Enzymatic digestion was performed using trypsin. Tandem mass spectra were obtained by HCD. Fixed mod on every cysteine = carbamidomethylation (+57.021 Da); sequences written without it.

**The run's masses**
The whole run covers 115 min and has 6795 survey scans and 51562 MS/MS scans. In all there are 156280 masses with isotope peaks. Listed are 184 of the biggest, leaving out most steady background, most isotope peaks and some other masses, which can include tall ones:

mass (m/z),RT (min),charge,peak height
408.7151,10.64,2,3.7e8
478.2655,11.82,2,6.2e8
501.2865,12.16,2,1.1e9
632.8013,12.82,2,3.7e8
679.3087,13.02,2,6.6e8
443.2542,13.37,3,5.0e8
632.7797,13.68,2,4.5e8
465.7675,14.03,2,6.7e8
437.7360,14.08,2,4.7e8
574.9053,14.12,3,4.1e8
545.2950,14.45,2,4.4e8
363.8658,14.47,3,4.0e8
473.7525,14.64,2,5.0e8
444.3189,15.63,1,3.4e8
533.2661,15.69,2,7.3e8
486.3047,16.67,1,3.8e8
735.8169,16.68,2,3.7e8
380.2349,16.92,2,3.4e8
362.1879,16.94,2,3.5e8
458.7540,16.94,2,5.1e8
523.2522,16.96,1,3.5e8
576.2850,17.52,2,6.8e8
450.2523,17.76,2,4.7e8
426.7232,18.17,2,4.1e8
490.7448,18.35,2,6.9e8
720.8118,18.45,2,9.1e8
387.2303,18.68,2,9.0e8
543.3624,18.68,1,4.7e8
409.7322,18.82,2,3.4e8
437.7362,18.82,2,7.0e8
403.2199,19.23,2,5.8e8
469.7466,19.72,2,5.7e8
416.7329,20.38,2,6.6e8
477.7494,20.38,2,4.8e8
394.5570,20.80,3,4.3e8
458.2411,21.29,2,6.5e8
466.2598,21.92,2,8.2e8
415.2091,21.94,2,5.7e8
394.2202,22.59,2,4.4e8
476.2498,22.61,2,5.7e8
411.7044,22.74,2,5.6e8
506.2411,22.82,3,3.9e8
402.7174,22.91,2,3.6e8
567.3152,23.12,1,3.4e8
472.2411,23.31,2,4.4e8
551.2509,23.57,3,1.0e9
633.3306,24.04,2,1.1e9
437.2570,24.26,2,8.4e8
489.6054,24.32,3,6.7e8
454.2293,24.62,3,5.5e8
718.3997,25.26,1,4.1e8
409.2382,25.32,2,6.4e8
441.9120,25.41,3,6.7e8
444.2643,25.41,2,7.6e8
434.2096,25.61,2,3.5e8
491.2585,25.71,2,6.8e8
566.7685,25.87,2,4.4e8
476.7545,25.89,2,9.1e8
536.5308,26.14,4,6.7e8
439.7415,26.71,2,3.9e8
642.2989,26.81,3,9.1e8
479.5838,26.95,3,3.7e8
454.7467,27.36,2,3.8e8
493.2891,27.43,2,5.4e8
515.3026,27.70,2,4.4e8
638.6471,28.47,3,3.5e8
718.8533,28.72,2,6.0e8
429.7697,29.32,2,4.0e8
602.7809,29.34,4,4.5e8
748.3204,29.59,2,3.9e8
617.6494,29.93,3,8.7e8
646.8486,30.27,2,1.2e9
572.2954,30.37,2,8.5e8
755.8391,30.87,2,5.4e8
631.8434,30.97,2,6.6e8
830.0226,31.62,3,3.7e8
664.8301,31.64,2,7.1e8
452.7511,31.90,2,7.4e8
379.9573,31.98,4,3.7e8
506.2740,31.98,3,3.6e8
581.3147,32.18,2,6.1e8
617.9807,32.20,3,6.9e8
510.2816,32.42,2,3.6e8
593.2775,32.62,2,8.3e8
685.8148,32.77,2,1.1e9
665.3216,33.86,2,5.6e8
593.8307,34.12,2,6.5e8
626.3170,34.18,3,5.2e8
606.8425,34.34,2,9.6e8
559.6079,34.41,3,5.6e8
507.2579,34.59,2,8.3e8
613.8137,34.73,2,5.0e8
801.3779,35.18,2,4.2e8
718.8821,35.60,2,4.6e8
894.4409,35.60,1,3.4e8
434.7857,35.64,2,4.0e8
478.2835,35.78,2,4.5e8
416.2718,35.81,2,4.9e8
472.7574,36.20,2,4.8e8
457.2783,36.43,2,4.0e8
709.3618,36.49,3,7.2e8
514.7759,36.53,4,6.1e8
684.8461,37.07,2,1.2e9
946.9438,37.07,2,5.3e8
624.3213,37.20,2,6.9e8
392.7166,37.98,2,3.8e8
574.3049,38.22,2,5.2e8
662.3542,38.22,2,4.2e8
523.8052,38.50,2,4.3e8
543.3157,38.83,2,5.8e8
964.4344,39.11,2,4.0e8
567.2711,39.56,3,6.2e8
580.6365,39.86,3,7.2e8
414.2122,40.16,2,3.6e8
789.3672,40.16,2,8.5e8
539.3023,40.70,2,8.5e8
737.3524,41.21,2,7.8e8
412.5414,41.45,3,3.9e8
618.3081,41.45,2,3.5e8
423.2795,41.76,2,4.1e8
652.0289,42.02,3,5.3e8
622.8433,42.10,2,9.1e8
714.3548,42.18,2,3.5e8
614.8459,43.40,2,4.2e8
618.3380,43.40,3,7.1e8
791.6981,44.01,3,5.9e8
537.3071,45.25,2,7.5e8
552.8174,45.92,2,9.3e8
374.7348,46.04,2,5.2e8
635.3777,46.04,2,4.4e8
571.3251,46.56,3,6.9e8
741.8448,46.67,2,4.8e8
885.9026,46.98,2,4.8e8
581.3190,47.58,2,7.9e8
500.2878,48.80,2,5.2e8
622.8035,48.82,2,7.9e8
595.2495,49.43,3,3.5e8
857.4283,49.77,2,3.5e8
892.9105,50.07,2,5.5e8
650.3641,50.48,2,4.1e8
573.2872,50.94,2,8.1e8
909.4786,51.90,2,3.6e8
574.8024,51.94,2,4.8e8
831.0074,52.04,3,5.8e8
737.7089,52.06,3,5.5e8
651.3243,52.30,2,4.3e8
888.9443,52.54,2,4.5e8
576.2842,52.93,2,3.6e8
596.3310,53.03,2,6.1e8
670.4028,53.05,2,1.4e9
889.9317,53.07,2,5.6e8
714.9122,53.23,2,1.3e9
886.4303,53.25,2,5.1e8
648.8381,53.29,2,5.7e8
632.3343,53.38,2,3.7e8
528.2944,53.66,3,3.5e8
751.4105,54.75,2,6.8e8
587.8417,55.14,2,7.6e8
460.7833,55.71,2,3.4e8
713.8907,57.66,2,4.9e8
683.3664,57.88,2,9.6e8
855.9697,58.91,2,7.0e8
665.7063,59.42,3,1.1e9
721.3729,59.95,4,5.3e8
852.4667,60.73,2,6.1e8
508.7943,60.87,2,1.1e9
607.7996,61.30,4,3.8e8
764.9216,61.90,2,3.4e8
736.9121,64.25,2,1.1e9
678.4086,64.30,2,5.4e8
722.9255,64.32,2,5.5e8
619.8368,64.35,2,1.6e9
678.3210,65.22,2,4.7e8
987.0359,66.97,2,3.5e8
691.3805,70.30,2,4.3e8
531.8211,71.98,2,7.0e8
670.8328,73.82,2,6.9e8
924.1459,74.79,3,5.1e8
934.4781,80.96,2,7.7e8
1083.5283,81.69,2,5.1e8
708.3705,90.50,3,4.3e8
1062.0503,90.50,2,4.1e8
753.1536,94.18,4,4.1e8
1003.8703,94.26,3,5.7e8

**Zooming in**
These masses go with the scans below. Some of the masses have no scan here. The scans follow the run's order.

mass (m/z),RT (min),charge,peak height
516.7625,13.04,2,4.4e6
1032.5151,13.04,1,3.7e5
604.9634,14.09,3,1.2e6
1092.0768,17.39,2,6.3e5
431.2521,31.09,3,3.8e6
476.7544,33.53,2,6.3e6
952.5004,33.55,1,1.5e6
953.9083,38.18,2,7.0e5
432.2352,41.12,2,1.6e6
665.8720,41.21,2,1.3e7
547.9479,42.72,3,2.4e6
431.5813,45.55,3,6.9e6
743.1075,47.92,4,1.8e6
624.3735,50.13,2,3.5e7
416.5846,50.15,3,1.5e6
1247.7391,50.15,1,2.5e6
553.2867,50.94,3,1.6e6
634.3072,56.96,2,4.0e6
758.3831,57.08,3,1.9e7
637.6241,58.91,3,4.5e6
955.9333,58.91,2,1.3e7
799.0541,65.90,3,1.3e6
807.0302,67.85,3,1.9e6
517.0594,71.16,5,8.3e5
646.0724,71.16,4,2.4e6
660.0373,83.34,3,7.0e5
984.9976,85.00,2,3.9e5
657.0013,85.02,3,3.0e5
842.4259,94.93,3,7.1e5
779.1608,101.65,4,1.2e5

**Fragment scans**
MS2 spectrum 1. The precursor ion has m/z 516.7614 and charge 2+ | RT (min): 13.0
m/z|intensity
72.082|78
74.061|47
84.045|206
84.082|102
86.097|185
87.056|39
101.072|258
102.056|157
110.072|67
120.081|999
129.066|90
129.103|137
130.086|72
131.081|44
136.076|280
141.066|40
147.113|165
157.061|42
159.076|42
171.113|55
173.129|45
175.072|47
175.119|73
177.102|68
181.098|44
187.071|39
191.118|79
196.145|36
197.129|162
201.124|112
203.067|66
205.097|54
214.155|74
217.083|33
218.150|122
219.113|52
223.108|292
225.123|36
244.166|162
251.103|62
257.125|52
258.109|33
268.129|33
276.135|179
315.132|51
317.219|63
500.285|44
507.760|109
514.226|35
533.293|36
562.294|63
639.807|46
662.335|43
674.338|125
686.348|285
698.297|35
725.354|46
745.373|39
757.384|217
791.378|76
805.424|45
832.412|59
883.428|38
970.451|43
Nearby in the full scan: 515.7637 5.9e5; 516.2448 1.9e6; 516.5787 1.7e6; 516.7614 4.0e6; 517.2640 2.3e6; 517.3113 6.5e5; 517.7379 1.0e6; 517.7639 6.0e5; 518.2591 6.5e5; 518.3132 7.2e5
Assignments: 147.113: y1 +K | 244.166: y2 +P | 500.285: y4 +QQ | 686.348: y6 +GE | 757.384: y7 +A | 129.066: b2 +AG | 276.135: b3 +F | 129.103: y1-18 | 130.086: y1-17 | 101.072: a2 | 258.109: int AGE | 315.132: int GEQ | 84.045: Imm-E-18 | 84.082: Imm-K-17 | 102.056: Imm-E | 120.081: Imm-F
Candidate: AGFAGEQQPK
Certainty: confident, 99%

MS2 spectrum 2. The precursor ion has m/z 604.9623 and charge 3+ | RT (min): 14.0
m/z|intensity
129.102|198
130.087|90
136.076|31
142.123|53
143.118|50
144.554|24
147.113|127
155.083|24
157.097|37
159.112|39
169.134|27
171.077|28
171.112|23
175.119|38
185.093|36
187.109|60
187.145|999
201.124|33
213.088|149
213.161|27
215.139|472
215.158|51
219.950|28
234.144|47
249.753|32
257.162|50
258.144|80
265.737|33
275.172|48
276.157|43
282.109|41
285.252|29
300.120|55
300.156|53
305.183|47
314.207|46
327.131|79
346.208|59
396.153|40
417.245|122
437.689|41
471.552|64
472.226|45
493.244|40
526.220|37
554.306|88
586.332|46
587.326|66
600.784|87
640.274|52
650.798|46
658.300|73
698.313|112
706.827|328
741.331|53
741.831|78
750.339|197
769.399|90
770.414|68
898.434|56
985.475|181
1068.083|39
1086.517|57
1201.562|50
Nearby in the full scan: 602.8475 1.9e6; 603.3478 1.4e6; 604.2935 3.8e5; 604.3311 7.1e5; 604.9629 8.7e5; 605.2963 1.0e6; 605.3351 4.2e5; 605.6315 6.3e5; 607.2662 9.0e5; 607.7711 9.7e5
Assignments: 147.113: y1 +K | 275.172: y2 +Q | 346.208: y3 +A | 417.245: y4 +A | 554.306: y5 +H | 769.399: y7 +NT | 898.434: y8 +E | 985.475: y9 +S | 493.244: y9^2 | 1086.517: y10 +T | 600.784: y11^2 +N | 658.300: y12^2 +D | 706.827: y13^2 +P | 750.339: y14^2 +S | 215.139: b2 +TL | 314.207: b3 +V | 129.102: y1-18 | 130.087: y1-17 | 257.162: y2-18 | 258.144: y2-17 | 698.313: y13-17^2 | 741.331: y14-18^2 | 741.831: y14-17^2 | 187.145: a2 | 157.097: int SP-28 | 159.112: int VS-28 | 185.093: int SP | 187.109: int VS | 213.088: int PD | 213.161: int LV | 282.109: int SPD-18 | 300.120: int SPD | 327.131: int PDN
Candidate: TLVSPDNTSENTHAAQK
Certainty: confident, 99%

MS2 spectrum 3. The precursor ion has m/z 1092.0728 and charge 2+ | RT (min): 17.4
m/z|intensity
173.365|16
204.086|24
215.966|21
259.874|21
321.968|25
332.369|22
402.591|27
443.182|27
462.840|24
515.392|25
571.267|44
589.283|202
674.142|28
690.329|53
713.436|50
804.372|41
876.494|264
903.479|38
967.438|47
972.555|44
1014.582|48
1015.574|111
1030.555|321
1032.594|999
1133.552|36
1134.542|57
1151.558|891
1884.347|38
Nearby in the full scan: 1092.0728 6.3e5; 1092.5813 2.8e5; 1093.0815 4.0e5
Assignments: no assignments
Candidate: no confident match

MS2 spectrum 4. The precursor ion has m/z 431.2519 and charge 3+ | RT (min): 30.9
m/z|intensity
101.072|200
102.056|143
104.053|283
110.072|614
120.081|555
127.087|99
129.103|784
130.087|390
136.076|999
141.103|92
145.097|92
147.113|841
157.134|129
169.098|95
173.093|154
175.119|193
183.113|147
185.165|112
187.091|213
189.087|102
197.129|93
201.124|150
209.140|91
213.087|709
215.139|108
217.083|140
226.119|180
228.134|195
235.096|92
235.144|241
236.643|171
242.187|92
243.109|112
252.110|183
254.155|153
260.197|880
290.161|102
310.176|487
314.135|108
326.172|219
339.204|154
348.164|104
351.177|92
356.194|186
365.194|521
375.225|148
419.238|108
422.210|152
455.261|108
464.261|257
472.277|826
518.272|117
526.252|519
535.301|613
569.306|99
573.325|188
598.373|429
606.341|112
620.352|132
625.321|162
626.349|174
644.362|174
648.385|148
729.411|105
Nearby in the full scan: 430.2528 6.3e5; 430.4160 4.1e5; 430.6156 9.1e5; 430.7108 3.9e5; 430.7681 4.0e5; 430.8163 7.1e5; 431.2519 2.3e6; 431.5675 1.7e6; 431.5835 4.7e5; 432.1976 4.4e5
Assignments: 147.113: y1 +K | 260.197: y2 +L | 375.225: y3 +D | 472.277: y4 +P | 236.643: y4^2 | 573.325: y5 +T | 644.362: y6 +A | 228.134: b2 +LN | 365.194: b3 +H | 464.261: b4 +V | 535.301: b5 +A | 648.385: b6 +I | 129.103: y1-18 | 130.087: y1-17 | 242.187: y2-18 | 626.349: y6-18 | 348.164: b3-17 | 518.272: b5-17 | 314.135: int TPD | 326.172: int PDL | 351.177: int NHV | 110.072: Imm-H
Candidate: LNHVAIATPDLK
Certainty: confident, 99%
Another precursor seems to contribute: LNQVNVVSEYK, charge 3, m/z 431.57; its peaks: 310.176: y2 | 356.194: b3 | 455.261: b4 | 526.252: y4 | 569.306: b5 | 625.321: y5

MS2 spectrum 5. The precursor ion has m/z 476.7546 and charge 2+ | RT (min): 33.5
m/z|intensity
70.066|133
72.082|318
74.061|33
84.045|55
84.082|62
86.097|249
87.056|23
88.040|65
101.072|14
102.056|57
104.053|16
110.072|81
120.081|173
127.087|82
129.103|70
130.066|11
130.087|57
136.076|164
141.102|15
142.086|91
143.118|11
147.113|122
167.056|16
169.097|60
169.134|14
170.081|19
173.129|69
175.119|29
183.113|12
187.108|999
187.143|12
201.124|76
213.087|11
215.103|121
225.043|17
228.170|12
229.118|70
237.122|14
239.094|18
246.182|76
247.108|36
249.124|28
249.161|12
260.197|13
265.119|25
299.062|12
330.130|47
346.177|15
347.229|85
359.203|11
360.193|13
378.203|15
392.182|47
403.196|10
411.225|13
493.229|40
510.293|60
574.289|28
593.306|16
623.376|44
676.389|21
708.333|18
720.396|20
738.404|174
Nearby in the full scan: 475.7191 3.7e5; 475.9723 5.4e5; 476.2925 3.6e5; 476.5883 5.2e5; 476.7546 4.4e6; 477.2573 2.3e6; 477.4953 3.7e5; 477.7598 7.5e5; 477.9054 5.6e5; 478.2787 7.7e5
Assignments: 147.113: y1 +K | 246.182: y2 +V | 347.229: y3 +T | 510.293: y4 +Y | 623.376: y5 +L | 738.404: y6 +D | 215.103: b2 +DV | 330.130: b3 +D | 129.103: y1-18 | 130.087: y1-17 | 228.170: y2-18 | 720.396: y6-18 | 88.040: a1 | 187.108: a2 | 173.129: int TV-28 | 183.113: int TV-18 | 201.124: int TV | 229.118: int DL | 237.122: int YT-28 | 247.108: int YT-18 | 265.119: int YT | 360.193: int LYT-18 | 378.203: int LYT | 392.182: int DLY | 493.229: int DLYT | 72.082: Imm-V | 74.061: Imm-T | 84.082: Imm-K-17 | 86.097: Imm-L/I | 136.076: Imm-Y
Candidate: DVDLYTVK
Certainty: confident, 99%

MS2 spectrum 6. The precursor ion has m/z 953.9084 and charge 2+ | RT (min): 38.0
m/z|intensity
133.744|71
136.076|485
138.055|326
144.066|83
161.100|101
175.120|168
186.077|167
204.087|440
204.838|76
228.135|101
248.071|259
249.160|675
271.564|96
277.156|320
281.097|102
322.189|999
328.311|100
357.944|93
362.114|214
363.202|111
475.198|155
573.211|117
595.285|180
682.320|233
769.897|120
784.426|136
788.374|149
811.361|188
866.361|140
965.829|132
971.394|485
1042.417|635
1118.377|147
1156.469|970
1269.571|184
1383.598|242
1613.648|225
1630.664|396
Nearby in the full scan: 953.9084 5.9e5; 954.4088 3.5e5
Assignments: 175.120: y1 +R | 322.189: y2 +F | 595.285: y5 +GTD | 682.320: y6 +S | 811.361: y7 +E | 971.394: y8 +C | 1156.469: y10 +NA | 1383.598: y12 +NL | 1630.664: y14 +SC | 277.156: b2 +YI | 1613.648: y14-17 | 249.160: a2 | 228.135: int NL | 248.071: int SC | 362.114: int SCN | 475.198: int ISCN | 136.076: Imm-Y
Candidate: YISCNLNACESGTDFR
Certainty: confident, 99%

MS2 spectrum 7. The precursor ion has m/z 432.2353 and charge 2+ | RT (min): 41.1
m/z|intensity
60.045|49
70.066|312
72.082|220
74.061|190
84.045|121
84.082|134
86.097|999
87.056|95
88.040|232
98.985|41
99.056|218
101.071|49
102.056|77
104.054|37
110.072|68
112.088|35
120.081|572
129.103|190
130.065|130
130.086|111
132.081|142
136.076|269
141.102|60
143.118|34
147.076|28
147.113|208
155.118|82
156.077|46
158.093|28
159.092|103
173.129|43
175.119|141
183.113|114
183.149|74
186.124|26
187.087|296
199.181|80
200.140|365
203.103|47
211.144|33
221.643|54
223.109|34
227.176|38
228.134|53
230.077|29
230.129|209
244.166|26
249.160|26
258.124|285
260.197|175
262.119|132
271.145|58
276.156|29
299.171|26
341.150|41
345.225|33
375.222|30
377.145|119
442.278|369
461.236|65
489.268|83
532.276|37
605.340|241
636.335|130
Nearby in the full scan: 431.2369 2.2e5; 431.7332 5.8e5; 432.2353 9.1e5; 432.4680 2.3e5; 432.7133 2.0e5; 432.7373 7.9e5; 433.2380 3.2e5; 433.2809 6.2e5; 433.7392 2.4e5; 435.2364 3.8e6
Assignments: 147.113: y1 +K | 260.197: y2 +L | 375.222: y3 +D | 489.268: y4 +N | 636.335: y5 +F | 228.134: b2 +NL | 129.103: y1-18 | 130.086: y1-17 | 87.056: a1 | 200.140: a2 | 377.145: int FND | 84.082: Imm-K-17 | 86.097: Imm-L/I | 88.040: Imm-D | 120.081: Imm-F
Candidate: NLFNDLK
Certainty: confident, 98%

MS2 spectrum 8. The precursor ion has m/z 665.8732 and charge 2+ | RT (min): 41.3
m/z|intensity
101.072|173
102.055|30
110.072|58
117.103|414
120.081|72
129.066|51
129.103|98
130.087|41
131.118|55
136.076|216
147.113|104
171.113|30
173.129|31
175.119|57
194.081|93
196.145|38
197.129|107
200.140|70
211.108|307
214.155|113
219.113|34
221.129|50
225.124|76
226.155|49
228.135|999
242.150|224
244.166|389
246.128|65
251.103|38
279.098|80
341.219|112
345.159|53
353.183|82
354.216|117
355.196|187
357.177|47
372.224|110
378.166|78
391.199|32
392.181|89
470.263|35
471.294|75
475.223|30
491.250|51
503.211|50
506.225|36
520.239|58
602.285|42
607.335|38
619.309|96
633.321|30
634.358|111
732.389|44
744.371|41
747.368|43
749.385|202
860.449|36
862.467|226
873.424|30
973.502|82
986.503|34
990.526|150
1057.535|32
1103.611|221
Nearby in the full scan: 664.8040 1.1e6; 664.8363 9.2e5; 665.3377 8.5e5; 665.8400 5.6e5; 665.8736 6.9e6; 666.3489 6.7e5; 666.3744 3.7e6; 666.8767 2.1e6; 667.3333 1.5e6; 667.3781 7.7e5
Assignments: 147.113: y1 +K | 244.166: y2 +P | 372.224: y3 +Q | 471.294: y4 +V | 634.358: y5 +Y | 749.385: y6 +D | 862.467: y7 +I | 990.526: y8 +Q | 1103.611: y9 +I | 228.135: b2 +VQ | 341.219: b3 +I | 860.449: b7 | 129.103: y1-18 | 130.087: y1-17 | 226.155: y2-18 | 354.216: y3-18 | 355.196: y3-17 | 973.502: y8-17 | 607.335: y10-18^2 | 211.108: b2-17 | 200.140: a2 | 214.155: int QI-28 | 242.150: int QI | 251.103: int DY-28 | 279.098: int DY | 357.177: int QID | 378.166: int DYV | 391.199: int YVQ | 392.181: int IDY | 470.263: int IQID | 491.250: int IDYV | 506.225: int DYVQ | 520.239: int QIDY | 101.072: Imm-Q | 136.076: Imm-Y
Candidate: VQIQIDYVQPK
Certainty: confident, 99%

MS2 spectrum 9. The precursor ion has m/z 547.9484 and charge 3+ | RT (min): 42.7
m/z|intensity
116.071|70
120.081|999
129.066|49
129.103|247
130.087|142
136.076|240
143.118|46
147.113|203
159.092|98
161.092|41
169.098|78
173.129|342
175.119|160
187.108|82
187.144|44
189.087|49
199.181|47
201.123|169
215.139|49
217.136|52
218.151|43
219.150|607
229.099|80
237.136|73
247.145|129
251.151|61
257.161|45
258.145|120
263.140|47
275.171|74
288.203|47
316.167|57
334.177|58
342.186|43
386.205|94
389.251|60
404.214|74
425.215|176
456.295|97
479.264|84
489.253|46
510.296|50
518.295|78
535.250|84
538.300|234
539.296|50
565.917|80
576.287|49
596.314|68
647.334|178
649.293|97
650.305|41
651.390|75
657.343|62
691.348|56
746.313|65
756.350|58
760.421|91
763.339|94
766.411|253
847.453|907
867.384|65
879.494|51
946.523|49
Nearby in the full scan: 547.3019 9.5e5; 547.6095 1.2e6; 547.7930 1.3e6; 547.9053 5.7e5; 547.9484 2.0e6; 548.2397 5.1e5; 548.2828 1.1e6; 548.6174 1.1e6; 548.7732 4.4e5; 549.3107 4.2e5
Assignments: 147.113: y1 +K | 275.171: y2 +Q | 404.214: y3 +E | 535.250: y4 +M | 649.293: y5 +N | 763.339: y6 +N | 189.087: b2 +ST | 425.215: b4 +VH | 538.300: b5 +L | 651.390: b6 +I | 766.411: b7 +D | 879.494: b8 +L | 129.103: y1-18 | 130.087: y1-17 | 257.161: y2-18 | 258.145: y2-17 | 386.205: y3-18 | 746.313: y6-17 | 161.092: a2 | 479.264: int HLID
Candidate: STVHLIDLNNMEQK
Certainty: confident, 99%
Another precursor seems to contribute: FVSLEETIR, charge 2, m/z 547.30; its peaks: 175.119: y1 | 247.145: b2 | 288.203: y2 | 334.177: b3 | 389.251: y3 | 518.295: y4 | 647.334: y5 | 760.421: y6 | 847.453: y7 | 946.523: y8

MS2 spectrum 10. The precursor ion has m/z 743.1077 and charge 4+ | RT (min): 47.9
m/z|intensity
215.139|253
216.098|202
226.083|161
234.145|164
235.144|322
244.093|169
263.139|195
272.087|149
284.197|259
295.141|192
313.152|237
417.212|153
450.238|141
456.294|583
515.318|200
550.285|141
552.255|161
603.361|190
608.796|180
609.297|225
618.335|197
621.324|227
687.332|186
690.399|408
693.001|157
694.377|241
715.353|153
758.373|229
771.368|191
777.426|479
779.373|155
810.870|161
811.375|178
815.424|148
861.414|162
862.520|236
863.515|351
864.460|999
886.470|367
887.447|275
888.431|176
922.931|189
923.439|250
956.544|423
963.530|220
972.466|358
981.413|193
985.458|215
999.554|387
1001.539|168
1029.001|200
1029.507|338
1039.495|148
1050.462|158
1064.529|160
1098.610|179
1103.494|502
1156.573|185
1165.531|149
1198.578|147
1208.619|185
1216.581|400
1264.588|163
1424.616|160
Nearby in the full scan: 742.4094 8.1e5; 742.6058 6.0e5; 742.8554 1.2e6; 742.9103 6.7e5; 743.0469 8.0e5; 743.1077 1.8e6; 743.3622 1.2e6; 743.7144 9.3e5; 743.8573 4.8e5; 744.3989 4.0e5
Assignments: 550.285: y5 | 621.324: y6 +A | 758.373: y7 +H | 1103.494: y10 +SEE | 552.255: y10^2 | 1216.581: y11 +I | 608.796: y11^2 | 715.353: y13^2 +NV | 779.373: y14^2 +Q | 693.001: y19^3 | 687.332: b7 | 1198.578: y11-18 | 313.152: b4-18 | 1165.531: b22-17^2 | 609.297: y11^2 isotope
Candidate: AASTINEFGPGTTYQNVISEEHATSSQK isolated at M+2
Certainty: likely, 80%
Runners-up: AASTINEFGPGTTYQ(deam)NVISEEHATSSQK isolated at M+1 (unlikely, 5%); something else (unlikely, 15%)

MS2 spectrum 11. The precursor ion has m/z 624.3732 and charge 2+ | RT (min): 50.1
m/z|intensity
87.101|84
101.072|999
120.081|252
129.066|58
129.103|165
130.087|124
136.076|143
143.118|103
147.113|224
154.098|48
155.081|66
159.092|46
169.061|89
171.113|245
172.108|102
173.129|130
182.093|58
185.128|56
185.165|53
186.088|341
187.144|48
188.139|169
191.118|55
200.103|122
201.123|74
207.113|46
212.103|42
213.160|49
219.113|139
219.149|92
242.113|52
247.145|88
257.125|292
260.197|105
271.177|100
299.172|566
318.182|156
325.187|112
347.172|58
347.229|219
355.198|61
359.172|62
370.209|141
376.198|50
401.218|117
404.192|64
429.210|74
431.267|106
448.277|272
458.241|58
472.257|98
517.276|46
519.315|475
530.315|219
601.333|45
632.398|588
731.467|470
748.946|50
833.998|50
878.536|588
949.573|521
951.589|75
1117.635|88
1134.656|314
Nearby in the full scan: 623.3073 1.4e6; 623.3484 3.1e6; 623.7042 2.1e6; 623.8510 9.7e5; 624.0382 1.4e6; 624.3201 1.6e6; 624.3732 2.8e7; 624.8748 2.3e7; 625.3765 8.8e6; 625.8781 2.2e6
Assignments: 147.113: y1 +K | 260.197: y2 +L | 347.229: y3 +S | 448.277: y4 +T | 519.315: y5 +A | 632.398: y6 +I | 731.467: y7 +V | 878.536: y8 +F | 949.573: y9 +A | 1134.656: y11 +GQ | 171.113: b2 +IG | 299.172: b3 +Q | 370.209: b4 +A | 517.276: b5 +F | 129.103: y1-18 | 130.087: y1-17 | 530.315: y10-18^2 | 1117.635: y11-17 | 143.118: a2 | 271.177: a3 | 172.108: int QA-28 | 173.129: int SL-28 | 185.128: int IA | 185.165: int VI-28 | 186.088: int GQ | 191.118: int AF-28 | 200.103: int QA | 201.123: int SL | 213.160: int VI | 219.113: int AF | 219.149: int FV-28 | 247.145: int FV | 257.125: int GQA | 318.182: int AFV | 347.172: int QAF | 404.192: int GQAF | 431.267: int AFVI | 101.072: Imm-Q | 120.081: Imm-F
Candidate: IGQAFVIATSLK
Certainty: confident, 99%

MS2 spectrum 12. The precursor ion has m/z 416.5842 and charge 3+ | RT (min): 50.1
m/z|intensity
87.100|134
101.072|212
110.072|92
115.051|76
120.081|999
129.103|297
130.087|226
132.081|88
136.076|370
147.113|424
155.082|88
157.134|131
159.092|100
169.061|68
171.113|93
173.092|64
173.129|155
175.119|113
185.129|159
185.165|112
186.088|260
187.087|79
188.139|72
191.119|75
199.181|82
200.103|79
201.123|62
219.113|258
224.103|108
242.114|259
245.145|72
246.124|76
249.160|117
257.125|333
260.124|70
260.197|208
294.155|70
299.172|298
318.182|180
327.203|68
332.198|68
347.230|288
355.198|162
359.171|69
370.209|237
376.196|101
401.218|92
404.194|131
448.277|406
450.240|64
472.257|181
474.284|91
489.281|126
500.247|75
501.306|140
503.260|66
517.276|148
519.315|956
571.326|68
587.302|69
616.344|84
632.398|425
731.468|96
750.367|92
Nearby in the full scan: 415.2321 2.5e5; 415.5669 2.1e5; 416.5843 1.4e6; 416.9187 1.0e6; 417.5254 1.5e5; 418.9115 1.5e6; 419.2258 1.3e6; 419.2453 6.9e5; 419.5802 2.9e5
The same neutral mass as scan 11, in a different charge state and at about the same time. Recurring here: that scan's b5, y1, y2, y3, y4, y5, y6 and y7.
Assignments: 147.113: y1 +K | 260.197: y2 +L | 347.230: y3 +S | 448.277: y4 +T | 519.315: y5 +A | 632.398: y6 +I | 731.468: y7 +V | 171.113: b2 +IG | 299.172: b3 +Q | 370.209: b4 +A | 517.276: b5 +F | 616.344: b6 +V | 129.103: y1-18 | 130.087: y1-17 | 501.306: y5-18 | 500.247: b5-17 | 489.281: a5 | 155.082: int AT-18 | 157.134: int IA-28 | 173.092: int AT | 173.129: int SL-28 | 185.129: int IA | 186.088: int GQ | 191.119: int AF-28 | 200.103: int QA | 201.123: int SL | 219.113: int AF | 242.114: int ATS-18 | 257.125: int GQA | 260.124: int ATS | 318.182: int AFV | 404.194: int GQAF | 101.072: Imm-Q | 120.081: Imm-F
Candidate: IGQAFVIATSLK
Certainty: confident, 99%

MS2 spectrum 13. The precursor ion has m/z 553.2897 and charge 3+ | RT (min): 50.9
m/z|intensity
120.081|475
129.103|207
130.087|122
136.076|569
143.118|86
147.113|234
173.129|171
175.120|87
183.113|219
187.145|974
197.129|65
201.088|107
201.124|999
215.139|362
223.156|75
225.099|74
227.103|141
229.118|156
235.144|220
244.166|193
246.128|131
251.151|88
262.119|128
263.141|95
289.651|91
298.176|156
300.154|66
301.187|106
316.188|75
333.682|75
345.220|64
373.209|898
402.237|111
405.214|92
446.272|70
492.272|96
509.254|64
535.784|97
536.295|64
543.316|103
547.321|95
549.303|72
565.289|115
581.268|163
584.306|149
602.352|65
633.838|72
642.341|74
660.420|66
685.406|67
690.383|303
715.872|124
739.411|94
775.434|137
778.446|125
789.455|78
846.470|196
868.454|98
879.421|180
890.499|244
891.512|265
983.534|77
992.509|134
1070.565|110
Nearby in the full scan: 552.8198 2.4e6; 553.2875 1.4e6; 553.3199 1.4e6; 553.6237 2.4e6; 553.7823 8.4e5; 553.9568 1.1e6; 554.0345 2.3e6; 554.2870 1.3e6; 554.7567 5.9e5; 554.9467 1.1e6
Assignments: 147.113: y1 +K | 244.166: y4^2 +LQV | 602.352: y5 +D | 739.411: y6 +H | 868.454: y7 +E | 584.306: y10^2 +AEV | 633.838: y11^2 +V | 229.118: b2 +EV | 129.103: y1-18 | 130.087: y1-17 | 201.124: a2 | 300.154: int VAE | 136.076: Imm-Y
Candidate: EVYVAEVEHDLQVK
Certainty: confident, 99%
Another precursor seems to contribute: TLTVFGIPEK, charge 2, m/z 552.82; its peaks: 215.139: b2 | 316.188: b3 | 373.209: y3 | 543.316: y5 | 690.383: y6 | 789.455: y7 | 890.499: y8

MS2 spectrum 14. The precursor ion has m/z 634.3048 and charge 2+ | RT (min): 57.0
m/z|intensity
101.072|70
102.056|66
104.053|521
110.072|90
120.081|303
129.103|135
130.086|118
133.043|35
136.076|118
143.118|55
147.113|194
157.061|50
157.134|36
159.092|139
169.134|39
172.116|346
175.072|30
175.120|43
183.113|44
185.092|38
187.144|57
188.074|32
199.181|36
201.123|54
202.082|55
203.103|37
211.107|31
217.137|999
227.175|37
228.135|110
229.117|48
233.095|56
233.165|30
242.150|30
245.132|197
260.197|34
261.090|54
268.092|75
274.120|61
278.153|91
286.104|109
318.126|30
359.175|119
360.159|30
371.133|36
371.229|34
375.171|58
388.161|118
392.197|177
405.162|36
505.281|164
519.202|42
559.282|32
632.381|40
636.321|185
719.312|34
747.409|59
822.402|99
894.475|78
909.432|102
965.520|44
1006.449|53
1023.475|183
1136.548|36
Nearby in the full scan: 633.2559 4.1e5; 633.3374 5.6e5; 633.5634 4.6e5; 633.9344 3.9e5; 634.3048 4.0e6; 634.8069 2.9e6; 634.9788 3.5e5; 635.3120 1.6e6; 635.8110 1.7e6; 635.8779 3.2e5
Assignments: 147.113: y1 +K | 278.153: y2 +M | 392.197: y3 +N | 505.281: y4 +L | 636.321: y5 +M | 822.402: y6 +W | 909.432: y7 +S | 1023.475: y8 +N | 245.132: b2 +ML | 359.175: b3 +N | 129.103: y1-18 | 130.086: y1-17 | 375.171: y3-17 | 1006.449: y8-17 | 217.137: a2 | 202.082: int NS | 228.135: int LN | 274.120: int SW | 318.126: int WM | 388.161: int NSW | 405.162: int SWM | 519.202: int NSWM | 104.053: Imm-M | 159.092: Imm-W
Candidate: MLNSWMLNMK
Certainty: confident, 99%
Another precursor seems to contribute: DSTAFDMIQIK, charge 2, m/z 634.81; its peaks: 260.197: y2 | 632.381: y5 | 747.409: y6 | 894.475: y7 | 965.520: y8

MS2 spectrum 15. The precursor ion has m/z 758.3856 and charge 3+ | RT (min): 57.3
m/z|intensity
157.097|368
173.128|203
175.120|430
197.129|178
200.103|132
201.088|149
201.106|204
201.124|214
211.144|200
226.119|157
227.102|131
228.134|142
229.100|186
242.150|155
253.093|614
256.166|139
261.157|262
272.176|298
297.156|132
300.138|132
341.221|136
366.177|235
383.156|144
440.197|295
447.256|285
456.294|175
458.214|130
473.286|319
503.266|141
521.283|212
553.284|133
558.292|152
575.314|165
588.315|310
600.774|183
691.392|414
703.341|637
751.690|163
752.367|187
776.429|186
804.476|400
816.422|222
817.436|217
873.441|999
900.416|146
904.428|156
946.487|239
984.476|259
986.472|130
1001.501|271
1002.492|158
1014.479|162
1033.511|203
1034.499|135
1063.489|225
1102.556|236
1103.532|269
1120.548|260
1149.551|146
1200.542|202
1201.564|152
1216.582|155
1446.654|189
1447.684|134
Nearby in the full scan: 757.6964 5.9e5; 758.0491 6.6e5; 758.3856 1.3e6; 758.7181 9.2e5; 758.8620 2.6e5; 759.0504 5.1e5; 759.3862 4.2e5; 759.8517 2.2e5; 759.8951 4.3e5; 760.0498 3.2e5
Assignments: 261.157: y2 +NK | 447.256: y4 +SV | 575.314: y5 +Q | 817.436: y7 +EI | 946.487: y8 +E | 1033.511: y9 +S | 1120.548: y10 +S | 521.283: b5 | 691.392: b7 +IG | 804.476: b8 +L | 558.292: y5-17 | 1102.556: y10-18 | 1103.532: y10-17 | 503.266: b5-18 | 752.367: precursor-18^3 | 242.150: int AIG
Candidate: QHALAIGLMSMSSEEIQSVNK
Certainty: confident, 99%
Another precursor seems to contribute: GVVPMAGTIGEGTTQGLDDLNAR, charge 3, m/z 758.05; its peaks: 157.097: b2 | 175.120: y1 | 256.166: b3 | 473.286: y4 | 703.341: y6 | 816.422: y7 | 873.441: y8 | 1001.501: y9

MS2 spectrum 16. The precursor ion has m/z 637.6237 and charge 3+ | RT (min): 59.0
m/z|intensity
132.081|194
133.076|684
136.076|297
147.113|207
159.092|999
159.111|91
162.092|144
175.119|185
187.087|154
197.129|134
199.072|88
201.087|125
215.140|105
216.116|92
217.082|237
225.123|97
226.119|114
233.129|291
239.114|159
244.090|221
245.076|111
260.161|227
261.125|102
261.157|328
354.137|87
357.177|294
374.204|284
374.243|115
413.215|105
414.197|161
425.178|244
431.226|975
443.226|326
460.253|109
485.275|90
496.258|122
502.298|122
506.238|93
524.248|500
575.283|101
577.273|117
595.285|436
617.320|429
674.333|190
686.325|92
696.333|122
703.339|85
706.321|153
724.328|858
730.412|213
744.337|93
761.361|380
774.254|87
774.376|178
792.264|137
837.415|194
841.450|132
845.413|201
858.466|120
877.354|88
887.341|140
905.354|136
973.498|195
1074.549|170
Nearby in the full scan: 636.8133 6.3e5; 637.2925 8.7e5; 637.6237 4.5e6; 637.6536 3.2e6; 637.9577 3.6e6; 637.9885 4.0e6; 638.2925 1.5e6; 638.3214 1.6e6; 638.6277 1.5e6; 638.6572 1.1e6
Assignments: 175.119: y1 +R | 460.253: y4 +VAD | 575.283: y5 +D | 703.339: y6 +Q | 774.376: y7 +A | 845.413: y8 +A | 245.076: b2 +DE | 443.226: y4-17 | 217.082: a2 | 136.076: Imm-Y
Candidate: DESSPYAAMLAAQDVADR isolated at M+1
Certainty: probable, 90%

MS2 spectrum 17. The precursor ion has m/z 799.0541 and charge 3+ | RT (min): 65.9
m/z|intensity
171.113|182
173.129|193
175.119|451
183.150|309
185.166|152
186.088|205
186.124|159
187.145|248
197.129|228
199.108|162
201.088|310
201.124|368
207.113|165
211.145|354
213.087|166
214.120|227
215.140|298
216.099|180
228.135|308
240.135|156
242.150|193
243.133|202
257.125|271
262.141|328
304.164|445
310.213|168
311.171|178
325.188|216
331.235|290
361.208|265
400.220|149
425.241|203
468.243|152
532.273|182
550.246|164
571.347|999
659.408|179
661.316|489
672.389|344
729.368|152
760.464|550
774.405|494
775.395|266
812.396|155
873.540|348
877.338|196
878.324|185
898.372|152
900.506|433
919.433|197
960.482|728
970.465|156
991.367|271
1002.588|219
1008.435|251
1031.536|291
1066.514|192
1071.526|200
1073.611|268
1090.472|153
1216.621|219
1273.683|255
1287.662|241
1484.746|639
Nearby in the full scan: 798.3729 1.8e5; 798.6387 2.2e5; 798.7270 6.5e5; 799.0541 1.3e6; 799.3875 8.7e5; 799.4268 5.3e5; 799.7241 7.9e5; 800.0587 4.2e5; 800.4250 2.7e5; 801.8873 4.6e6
Assignments: 331.235: y3 +ALK | 659.408: y6 +NTI | 760.464: y7 +T | 873.540: y8 +I | 1002.588: y9 +E | 1073.611: y10 +A | 1273.683: y12 +AE | 991.367: b10-18
Candidate: TDGDDSETSTIAEAEITNTIALK
Certainty: probable, 90%
Another precursor seems to contribute: YADNSAADSLVAGQMDLTPLVDK, charge 3, m/z 798.72; its peaks: 262.141: y2 | 361.208: y3 | 571.347: y5 | 672.389: y6 | 900.506: y8 | 1216.621: y11 | 1287.662: y12

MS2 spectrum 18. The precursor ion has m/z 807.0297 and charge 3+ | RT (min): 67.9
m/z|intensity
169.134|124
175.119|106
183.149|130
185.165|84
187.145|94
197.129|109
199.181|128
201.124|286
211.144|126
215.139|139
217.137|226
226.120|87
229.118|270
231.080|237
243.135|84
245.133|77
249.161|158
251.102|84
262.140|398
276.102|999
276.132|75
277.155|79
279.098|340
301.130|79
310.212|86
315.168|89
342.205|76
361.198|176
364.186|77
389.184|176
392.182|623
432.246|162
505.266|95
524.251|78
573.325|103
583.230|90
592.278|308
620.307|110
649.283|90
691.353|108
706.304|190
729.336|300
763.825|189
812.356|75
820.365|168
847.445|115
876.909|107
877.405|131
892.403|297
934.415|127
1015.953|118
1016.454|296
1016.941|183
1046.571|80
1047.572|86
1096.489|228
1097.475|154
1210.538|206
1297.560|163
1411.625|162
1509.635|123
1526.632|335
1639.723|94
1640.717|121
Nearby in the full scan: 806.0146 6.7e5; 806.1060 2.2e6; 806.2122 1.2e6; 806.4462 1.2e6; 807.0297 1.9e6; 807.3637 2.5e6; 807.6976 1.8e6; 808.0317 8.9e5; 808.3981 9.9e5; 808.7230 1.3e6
Assignments: 262.140: y2 +DK | 432.246: y4 +AV | 592.278: y5 +C | 729.336: y6 +H | 892.403: y7 +Y | 1096.489: y9 +GF | 1210.538: y10 +N | 1297.560: y11 +S | 649.283: y11^2 | 1411.625: y12 +N | 706.304: y12^2 | 1526.632: y13 +D | 763.825: y13^2 | 1639.723: y14 +I | 820.365: y14^2 | 876.909: y15^2 +I | 934.415: y16^2 +D | 1015.953: y17^2 +Y | 276.102: b3 +SGM | 389.184: b4 +I | 1509.635: y13-17 | 201.124: int DI-28 | 217.137: int MI-28 | 229.118: int DI | 245.133: int MI | 249.161: int IY-28 | 251.102: int YD-28 | 277.155: int IY | 279.098: int YD | 301.130: int YH | 342.205: int DII | 392.182: int IYD | 505.266: int IYDI | 877.405: y15^2 isotope | 1640.717: y14 isotope
Candidate: SGMIYDIIDNSNGFYHCAVDK
Certainty: confident, 99%

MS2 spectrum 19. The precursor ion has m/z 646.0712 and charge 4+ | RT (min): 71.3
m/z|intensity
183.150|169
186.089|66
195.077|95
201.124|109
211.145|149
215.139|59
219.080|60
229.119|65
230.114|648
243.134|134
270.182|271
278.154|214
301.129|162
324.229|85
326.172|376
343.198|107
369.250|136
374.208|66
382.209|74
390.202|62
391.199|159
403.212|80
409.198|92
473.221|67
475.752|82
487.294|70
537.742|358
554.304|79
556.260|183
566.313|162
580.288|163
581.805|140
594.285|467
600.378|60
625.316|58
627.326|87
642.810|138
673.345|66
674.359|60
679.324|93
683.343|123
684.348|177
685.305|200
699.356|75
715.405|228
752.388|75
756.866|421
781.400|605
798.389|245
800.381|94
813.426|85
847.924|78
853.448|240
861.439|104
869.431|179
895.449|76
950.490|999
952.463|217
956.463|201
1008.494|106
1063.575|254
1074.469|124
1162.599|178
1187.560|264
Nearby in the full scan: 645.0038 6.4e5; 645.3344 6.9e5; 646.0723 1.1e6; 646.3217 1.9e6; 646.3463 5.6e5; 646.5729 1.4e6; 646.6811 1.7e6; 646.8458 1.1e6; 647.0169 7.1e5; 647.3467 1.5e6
Assignments: 278.154: y2 +MK | 409.198: y3 +M | 556.260: y4 +F | 685.305: y5 +E | 798.389: y6 +L | 869.431: y7 +A | 956.463: y8 +S | 301.129: b2 +YH | 679.324: b5 +QHL | 473.221: b7^2 +HE | 1074.469: b8 +E | 537.742: b8^2 | 1187.560: b9 +L | 594.285: b9^2 | 642.810: b10^2 +P | 699.356: b11^2 +L | 756.866: b12^2 +D | 847.924: b14-18^2 | 324.229: int LPL | 326.172: int PLD | 390.202: int LEF
Candidate: YHQHLHEELPLDLSALEFMMK
Certainty: confident, 99%
Another precursor seems to contribute: TQLPTWPFFR, charge 2, m/z 646.85; its peaks: 230.114: b2 | 343.198: b3 | 566.313: y4 | 752.388: y5 | 950.490: y7 | 1063.575: y8

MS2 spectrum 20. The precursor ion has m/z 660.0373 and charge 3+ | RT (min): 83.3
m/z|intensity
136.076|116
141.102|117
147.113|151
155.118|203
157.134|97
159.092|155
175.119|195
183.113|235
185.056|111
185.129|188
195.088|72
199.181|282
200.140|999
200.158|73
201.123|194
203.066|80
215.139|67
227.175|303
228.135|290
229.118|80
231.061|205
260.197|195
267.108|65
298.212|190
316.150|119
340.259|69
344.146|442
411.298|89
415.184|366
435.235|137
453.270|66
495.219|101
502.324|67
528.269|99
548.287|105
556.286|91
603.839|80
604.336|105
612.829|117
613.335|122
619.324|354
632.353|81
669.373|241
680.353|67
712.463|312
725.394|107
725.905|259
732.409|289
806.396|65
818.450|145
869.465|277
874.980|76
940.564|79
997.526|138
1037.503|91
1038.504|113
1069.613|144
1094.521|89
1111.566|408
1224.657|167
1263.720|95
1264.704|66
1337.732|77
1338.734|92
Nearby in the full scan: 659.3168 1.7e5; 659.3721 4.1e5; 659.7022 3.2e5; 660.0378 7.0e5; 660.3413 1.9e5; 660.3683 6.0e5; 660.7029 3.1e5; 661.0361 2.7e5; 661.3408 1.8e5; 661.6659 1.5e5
Assignments: 175.119: y1 +R | 548.287: y4 +EMI | 619.324: y5 +A | 732.409: y6 +I | 869.465: y7 +H | 435.235: y7^2 | 997.526: y8 +Q | 1111.566: y9 +N | 556.286: y9^2 | 1224.657: y10 +I | 612.829: y10^2 | 1337.732: y11 +L | 669.373: y11^2 | 725.905: y12^2 +I | 231.061: b2 +DD | 344.146: b3 +I | 415.184: b4 +A | 528.269: b5 +I | 203.066: a2 | 316.150: a3 | 298.212: int IAI | 340.259: int IIL | 411.298: int IAII | 613.335: y10^2 isotope | 1338.734: y11 isotope
Candidate: DDIAIILINQHIAEMIR
Certainty: probable, 90%

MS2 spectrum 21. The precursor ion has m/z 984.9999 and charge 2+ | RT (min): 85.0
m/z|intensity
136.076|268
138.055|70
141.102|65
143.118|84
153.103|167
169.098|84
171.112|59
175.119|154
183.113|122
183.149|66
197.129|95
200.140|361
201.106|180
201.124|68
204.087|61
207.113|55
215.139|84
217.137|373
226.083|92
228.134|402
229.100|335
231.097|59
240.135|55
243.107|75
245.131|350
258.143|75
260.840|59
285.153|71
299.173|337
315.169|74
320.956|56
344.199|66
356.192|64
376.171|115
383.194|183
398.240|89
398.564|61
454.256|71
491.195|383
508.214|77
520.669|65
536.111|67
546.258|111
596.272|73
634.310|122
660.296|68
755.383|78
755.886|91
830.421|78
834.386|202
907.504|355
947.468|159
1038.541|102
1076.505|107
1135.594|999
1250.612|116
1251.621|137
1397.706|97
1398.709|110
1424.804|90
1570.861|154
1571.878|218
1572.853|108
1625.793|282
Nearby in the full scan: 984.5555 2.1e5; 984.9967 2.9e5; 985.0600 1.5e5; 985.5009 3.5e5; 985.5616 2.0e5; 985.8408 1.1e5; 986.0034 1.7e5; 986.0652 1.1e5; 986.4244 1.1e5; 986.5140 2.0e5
Assignments: 175.119: y1 +R | 907.504: y7 | 1038.541: y8 +M | 1135.594: y9 +P | 1250.612: y10 +D | 1397.706: y11 +F | 1625.793: y13 +PM | 245.131: b2 +MI | 344.199: b3 +V | 834.386: b7 | 217.137: a2 | 491.195: int PMFD | 136.076: Imm-Y | 1251.621: y10 isotope | 1398.709: y11 isotope
Candidate: MIVPMFDPMPPLYYVR
Certainty: confident, 99%
Another precursor seems to contribute: NIAVGGGLLLLLAETQEEK, charge 2, m/z 984.56; its peaks: 228.134: b2 | 299.173: b3 | 398.240: b4 | 947.468: y8 | 1570.861: y15

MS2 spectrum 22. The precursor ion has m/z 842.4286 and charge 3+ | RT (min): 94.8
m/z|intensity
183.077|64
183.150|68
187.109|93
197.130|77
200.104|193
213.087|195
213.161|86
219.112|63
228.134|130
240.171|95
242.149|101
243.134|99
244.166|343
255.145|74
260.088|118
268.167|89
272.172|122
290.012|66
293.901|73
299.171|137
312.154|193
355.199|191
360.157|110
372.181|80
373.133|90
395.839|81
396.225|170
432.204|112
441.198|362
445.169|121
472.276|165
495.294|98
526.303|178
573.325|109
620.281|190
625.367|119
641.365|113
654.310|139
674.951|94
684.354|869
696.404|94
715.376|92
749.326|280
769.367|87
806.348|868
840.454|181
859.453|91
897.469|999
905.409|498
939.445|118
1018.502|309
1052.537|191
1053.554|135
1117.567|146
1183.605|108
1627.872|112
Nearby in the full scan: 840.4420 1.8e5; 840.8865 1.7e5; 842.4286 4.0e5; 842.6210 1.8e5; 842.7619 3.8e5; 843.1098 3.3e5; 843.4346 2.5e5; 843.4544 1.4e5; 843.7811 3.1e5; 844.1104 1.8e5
Assignments: 244.166: y2 +PK | 187.109: y3^2 +E | 472.276: y4 +V | 684.354: y6 +PD | 840.454: y8 +GV | 897.469: y9 +G | 268.167: b3 +GPI | 396.225: b4 +Q | 495.294: b5 +V | 939.445: b8 +WEE | 1052.537: b9 +L | 355.199: y3-18 | 240.171: a3 | 228.134: int GIG | 260.088: int GSD | 312.154: int VPD | 441.198: int PDVE | 445.169: int WEE
Candidate: GPIQVWEELFGSDGIGGVPDVEPK
Certainty: probable, 90%
Another precursor seems to contribute: AQVQVVAGTNTVLEVLVGESTCPR, charge 3, m/z 843.11; its peaks: 200.104: b2 | 272.172: y2 | 299.171: b3 | 432.204: y3 | 526.303: b5 | 620.281: y5 | 625.367: b6 | 696.404: b7 | 749.326: y6 | 806.348: y7 | 1018.502: y9 | 1117.567: y10

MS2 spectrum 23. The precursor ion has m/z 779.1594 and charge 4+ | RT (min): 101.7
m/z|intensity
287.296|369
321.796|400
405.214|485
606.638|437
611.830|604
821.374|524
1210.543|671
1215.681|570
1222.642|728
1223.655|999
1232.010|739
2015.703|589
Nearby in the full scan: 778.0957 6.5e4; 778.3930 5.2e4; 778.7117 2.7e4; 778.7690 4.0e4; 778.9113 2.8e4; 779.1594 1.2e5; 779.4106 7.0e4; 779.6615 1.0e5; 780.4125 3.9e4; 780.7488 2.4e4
Assignments: 1222.642: y10 | 611.830: y10^2 | 821.374: b8 | 1210.543: b11 +YPE | 1223.655: y10 isotope
Candidate: FDGILGM(ox)AYPEIAVLGVQPVFNTLFEQK isolated at M+1
Certainty: possible, 60%
Runners-up: something else (possible, 40%)

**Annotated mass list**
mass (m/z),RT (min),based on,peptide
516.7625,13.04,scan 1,AGFAGEQQPK
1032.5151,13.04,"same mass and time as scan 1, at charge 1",AGFAGEQQPK
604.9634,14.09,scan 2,TLVSPDNTSENTHAAQK
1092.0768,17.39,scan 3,unknown
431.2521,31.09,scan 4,LNHVAIATPDLK
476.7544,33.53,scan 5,DVDLYTVK
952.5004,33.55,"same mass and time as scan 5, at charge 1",DVDLYTVK
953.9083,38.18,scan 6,YISCNLNACESGTDFR
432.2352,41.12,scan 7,NLFNDLK
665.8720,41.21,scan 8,VQIQIDYVQPK
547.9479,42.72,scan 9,STVHLIDLNNMEQK
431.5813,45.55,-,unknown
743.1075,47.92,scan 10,AASTINEFGPGTTYQNVISEEHATSSQK isolated at M+2 (uncertain)
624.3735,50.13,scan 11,IGQAFVIATSLK
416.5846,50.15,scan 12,IGQAFVIATSLK
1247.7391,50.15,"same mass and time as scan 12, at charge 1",IGQAFVIATSLK
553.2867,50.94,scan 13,EVYVAEVEHDLQVK
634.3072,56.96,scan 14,MLNSWMLNMK
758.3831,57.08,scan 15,QHALAIGLMSMSSEEIQSVNK
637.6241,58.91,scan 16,DESSPYAAMLAAQDVADR isolated at M+1
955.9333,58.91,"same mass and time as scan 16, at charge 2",DESSPYAAMLAAQDVADR isolated at M+1
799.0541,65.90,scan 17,TDGDDSETSTIAEAEITNTIALK
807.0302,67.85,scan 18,SGMIYDIIDNSNGFYHCAVDK
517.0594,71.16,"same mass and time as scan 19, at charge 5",YHQHLHEELPLDLSALEFMMK
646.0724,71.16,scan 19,YHQHLHEELPLDLSALEFMMK
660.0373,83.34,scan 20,DDIAIILINQHIAEMIR
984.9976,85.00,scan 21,MIVPMFDPMPPLYYVR
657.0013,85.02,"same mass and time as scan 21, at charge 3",MIVPMFDPMPPLYYVR
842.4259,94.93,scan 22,GPIQVWEELFGSDGIGGVPDVEPK
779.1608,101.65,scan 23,FDGILGM(ox)AYPEIAVLGVQPVFNTLFEQK isolated at M+1 (uncertain)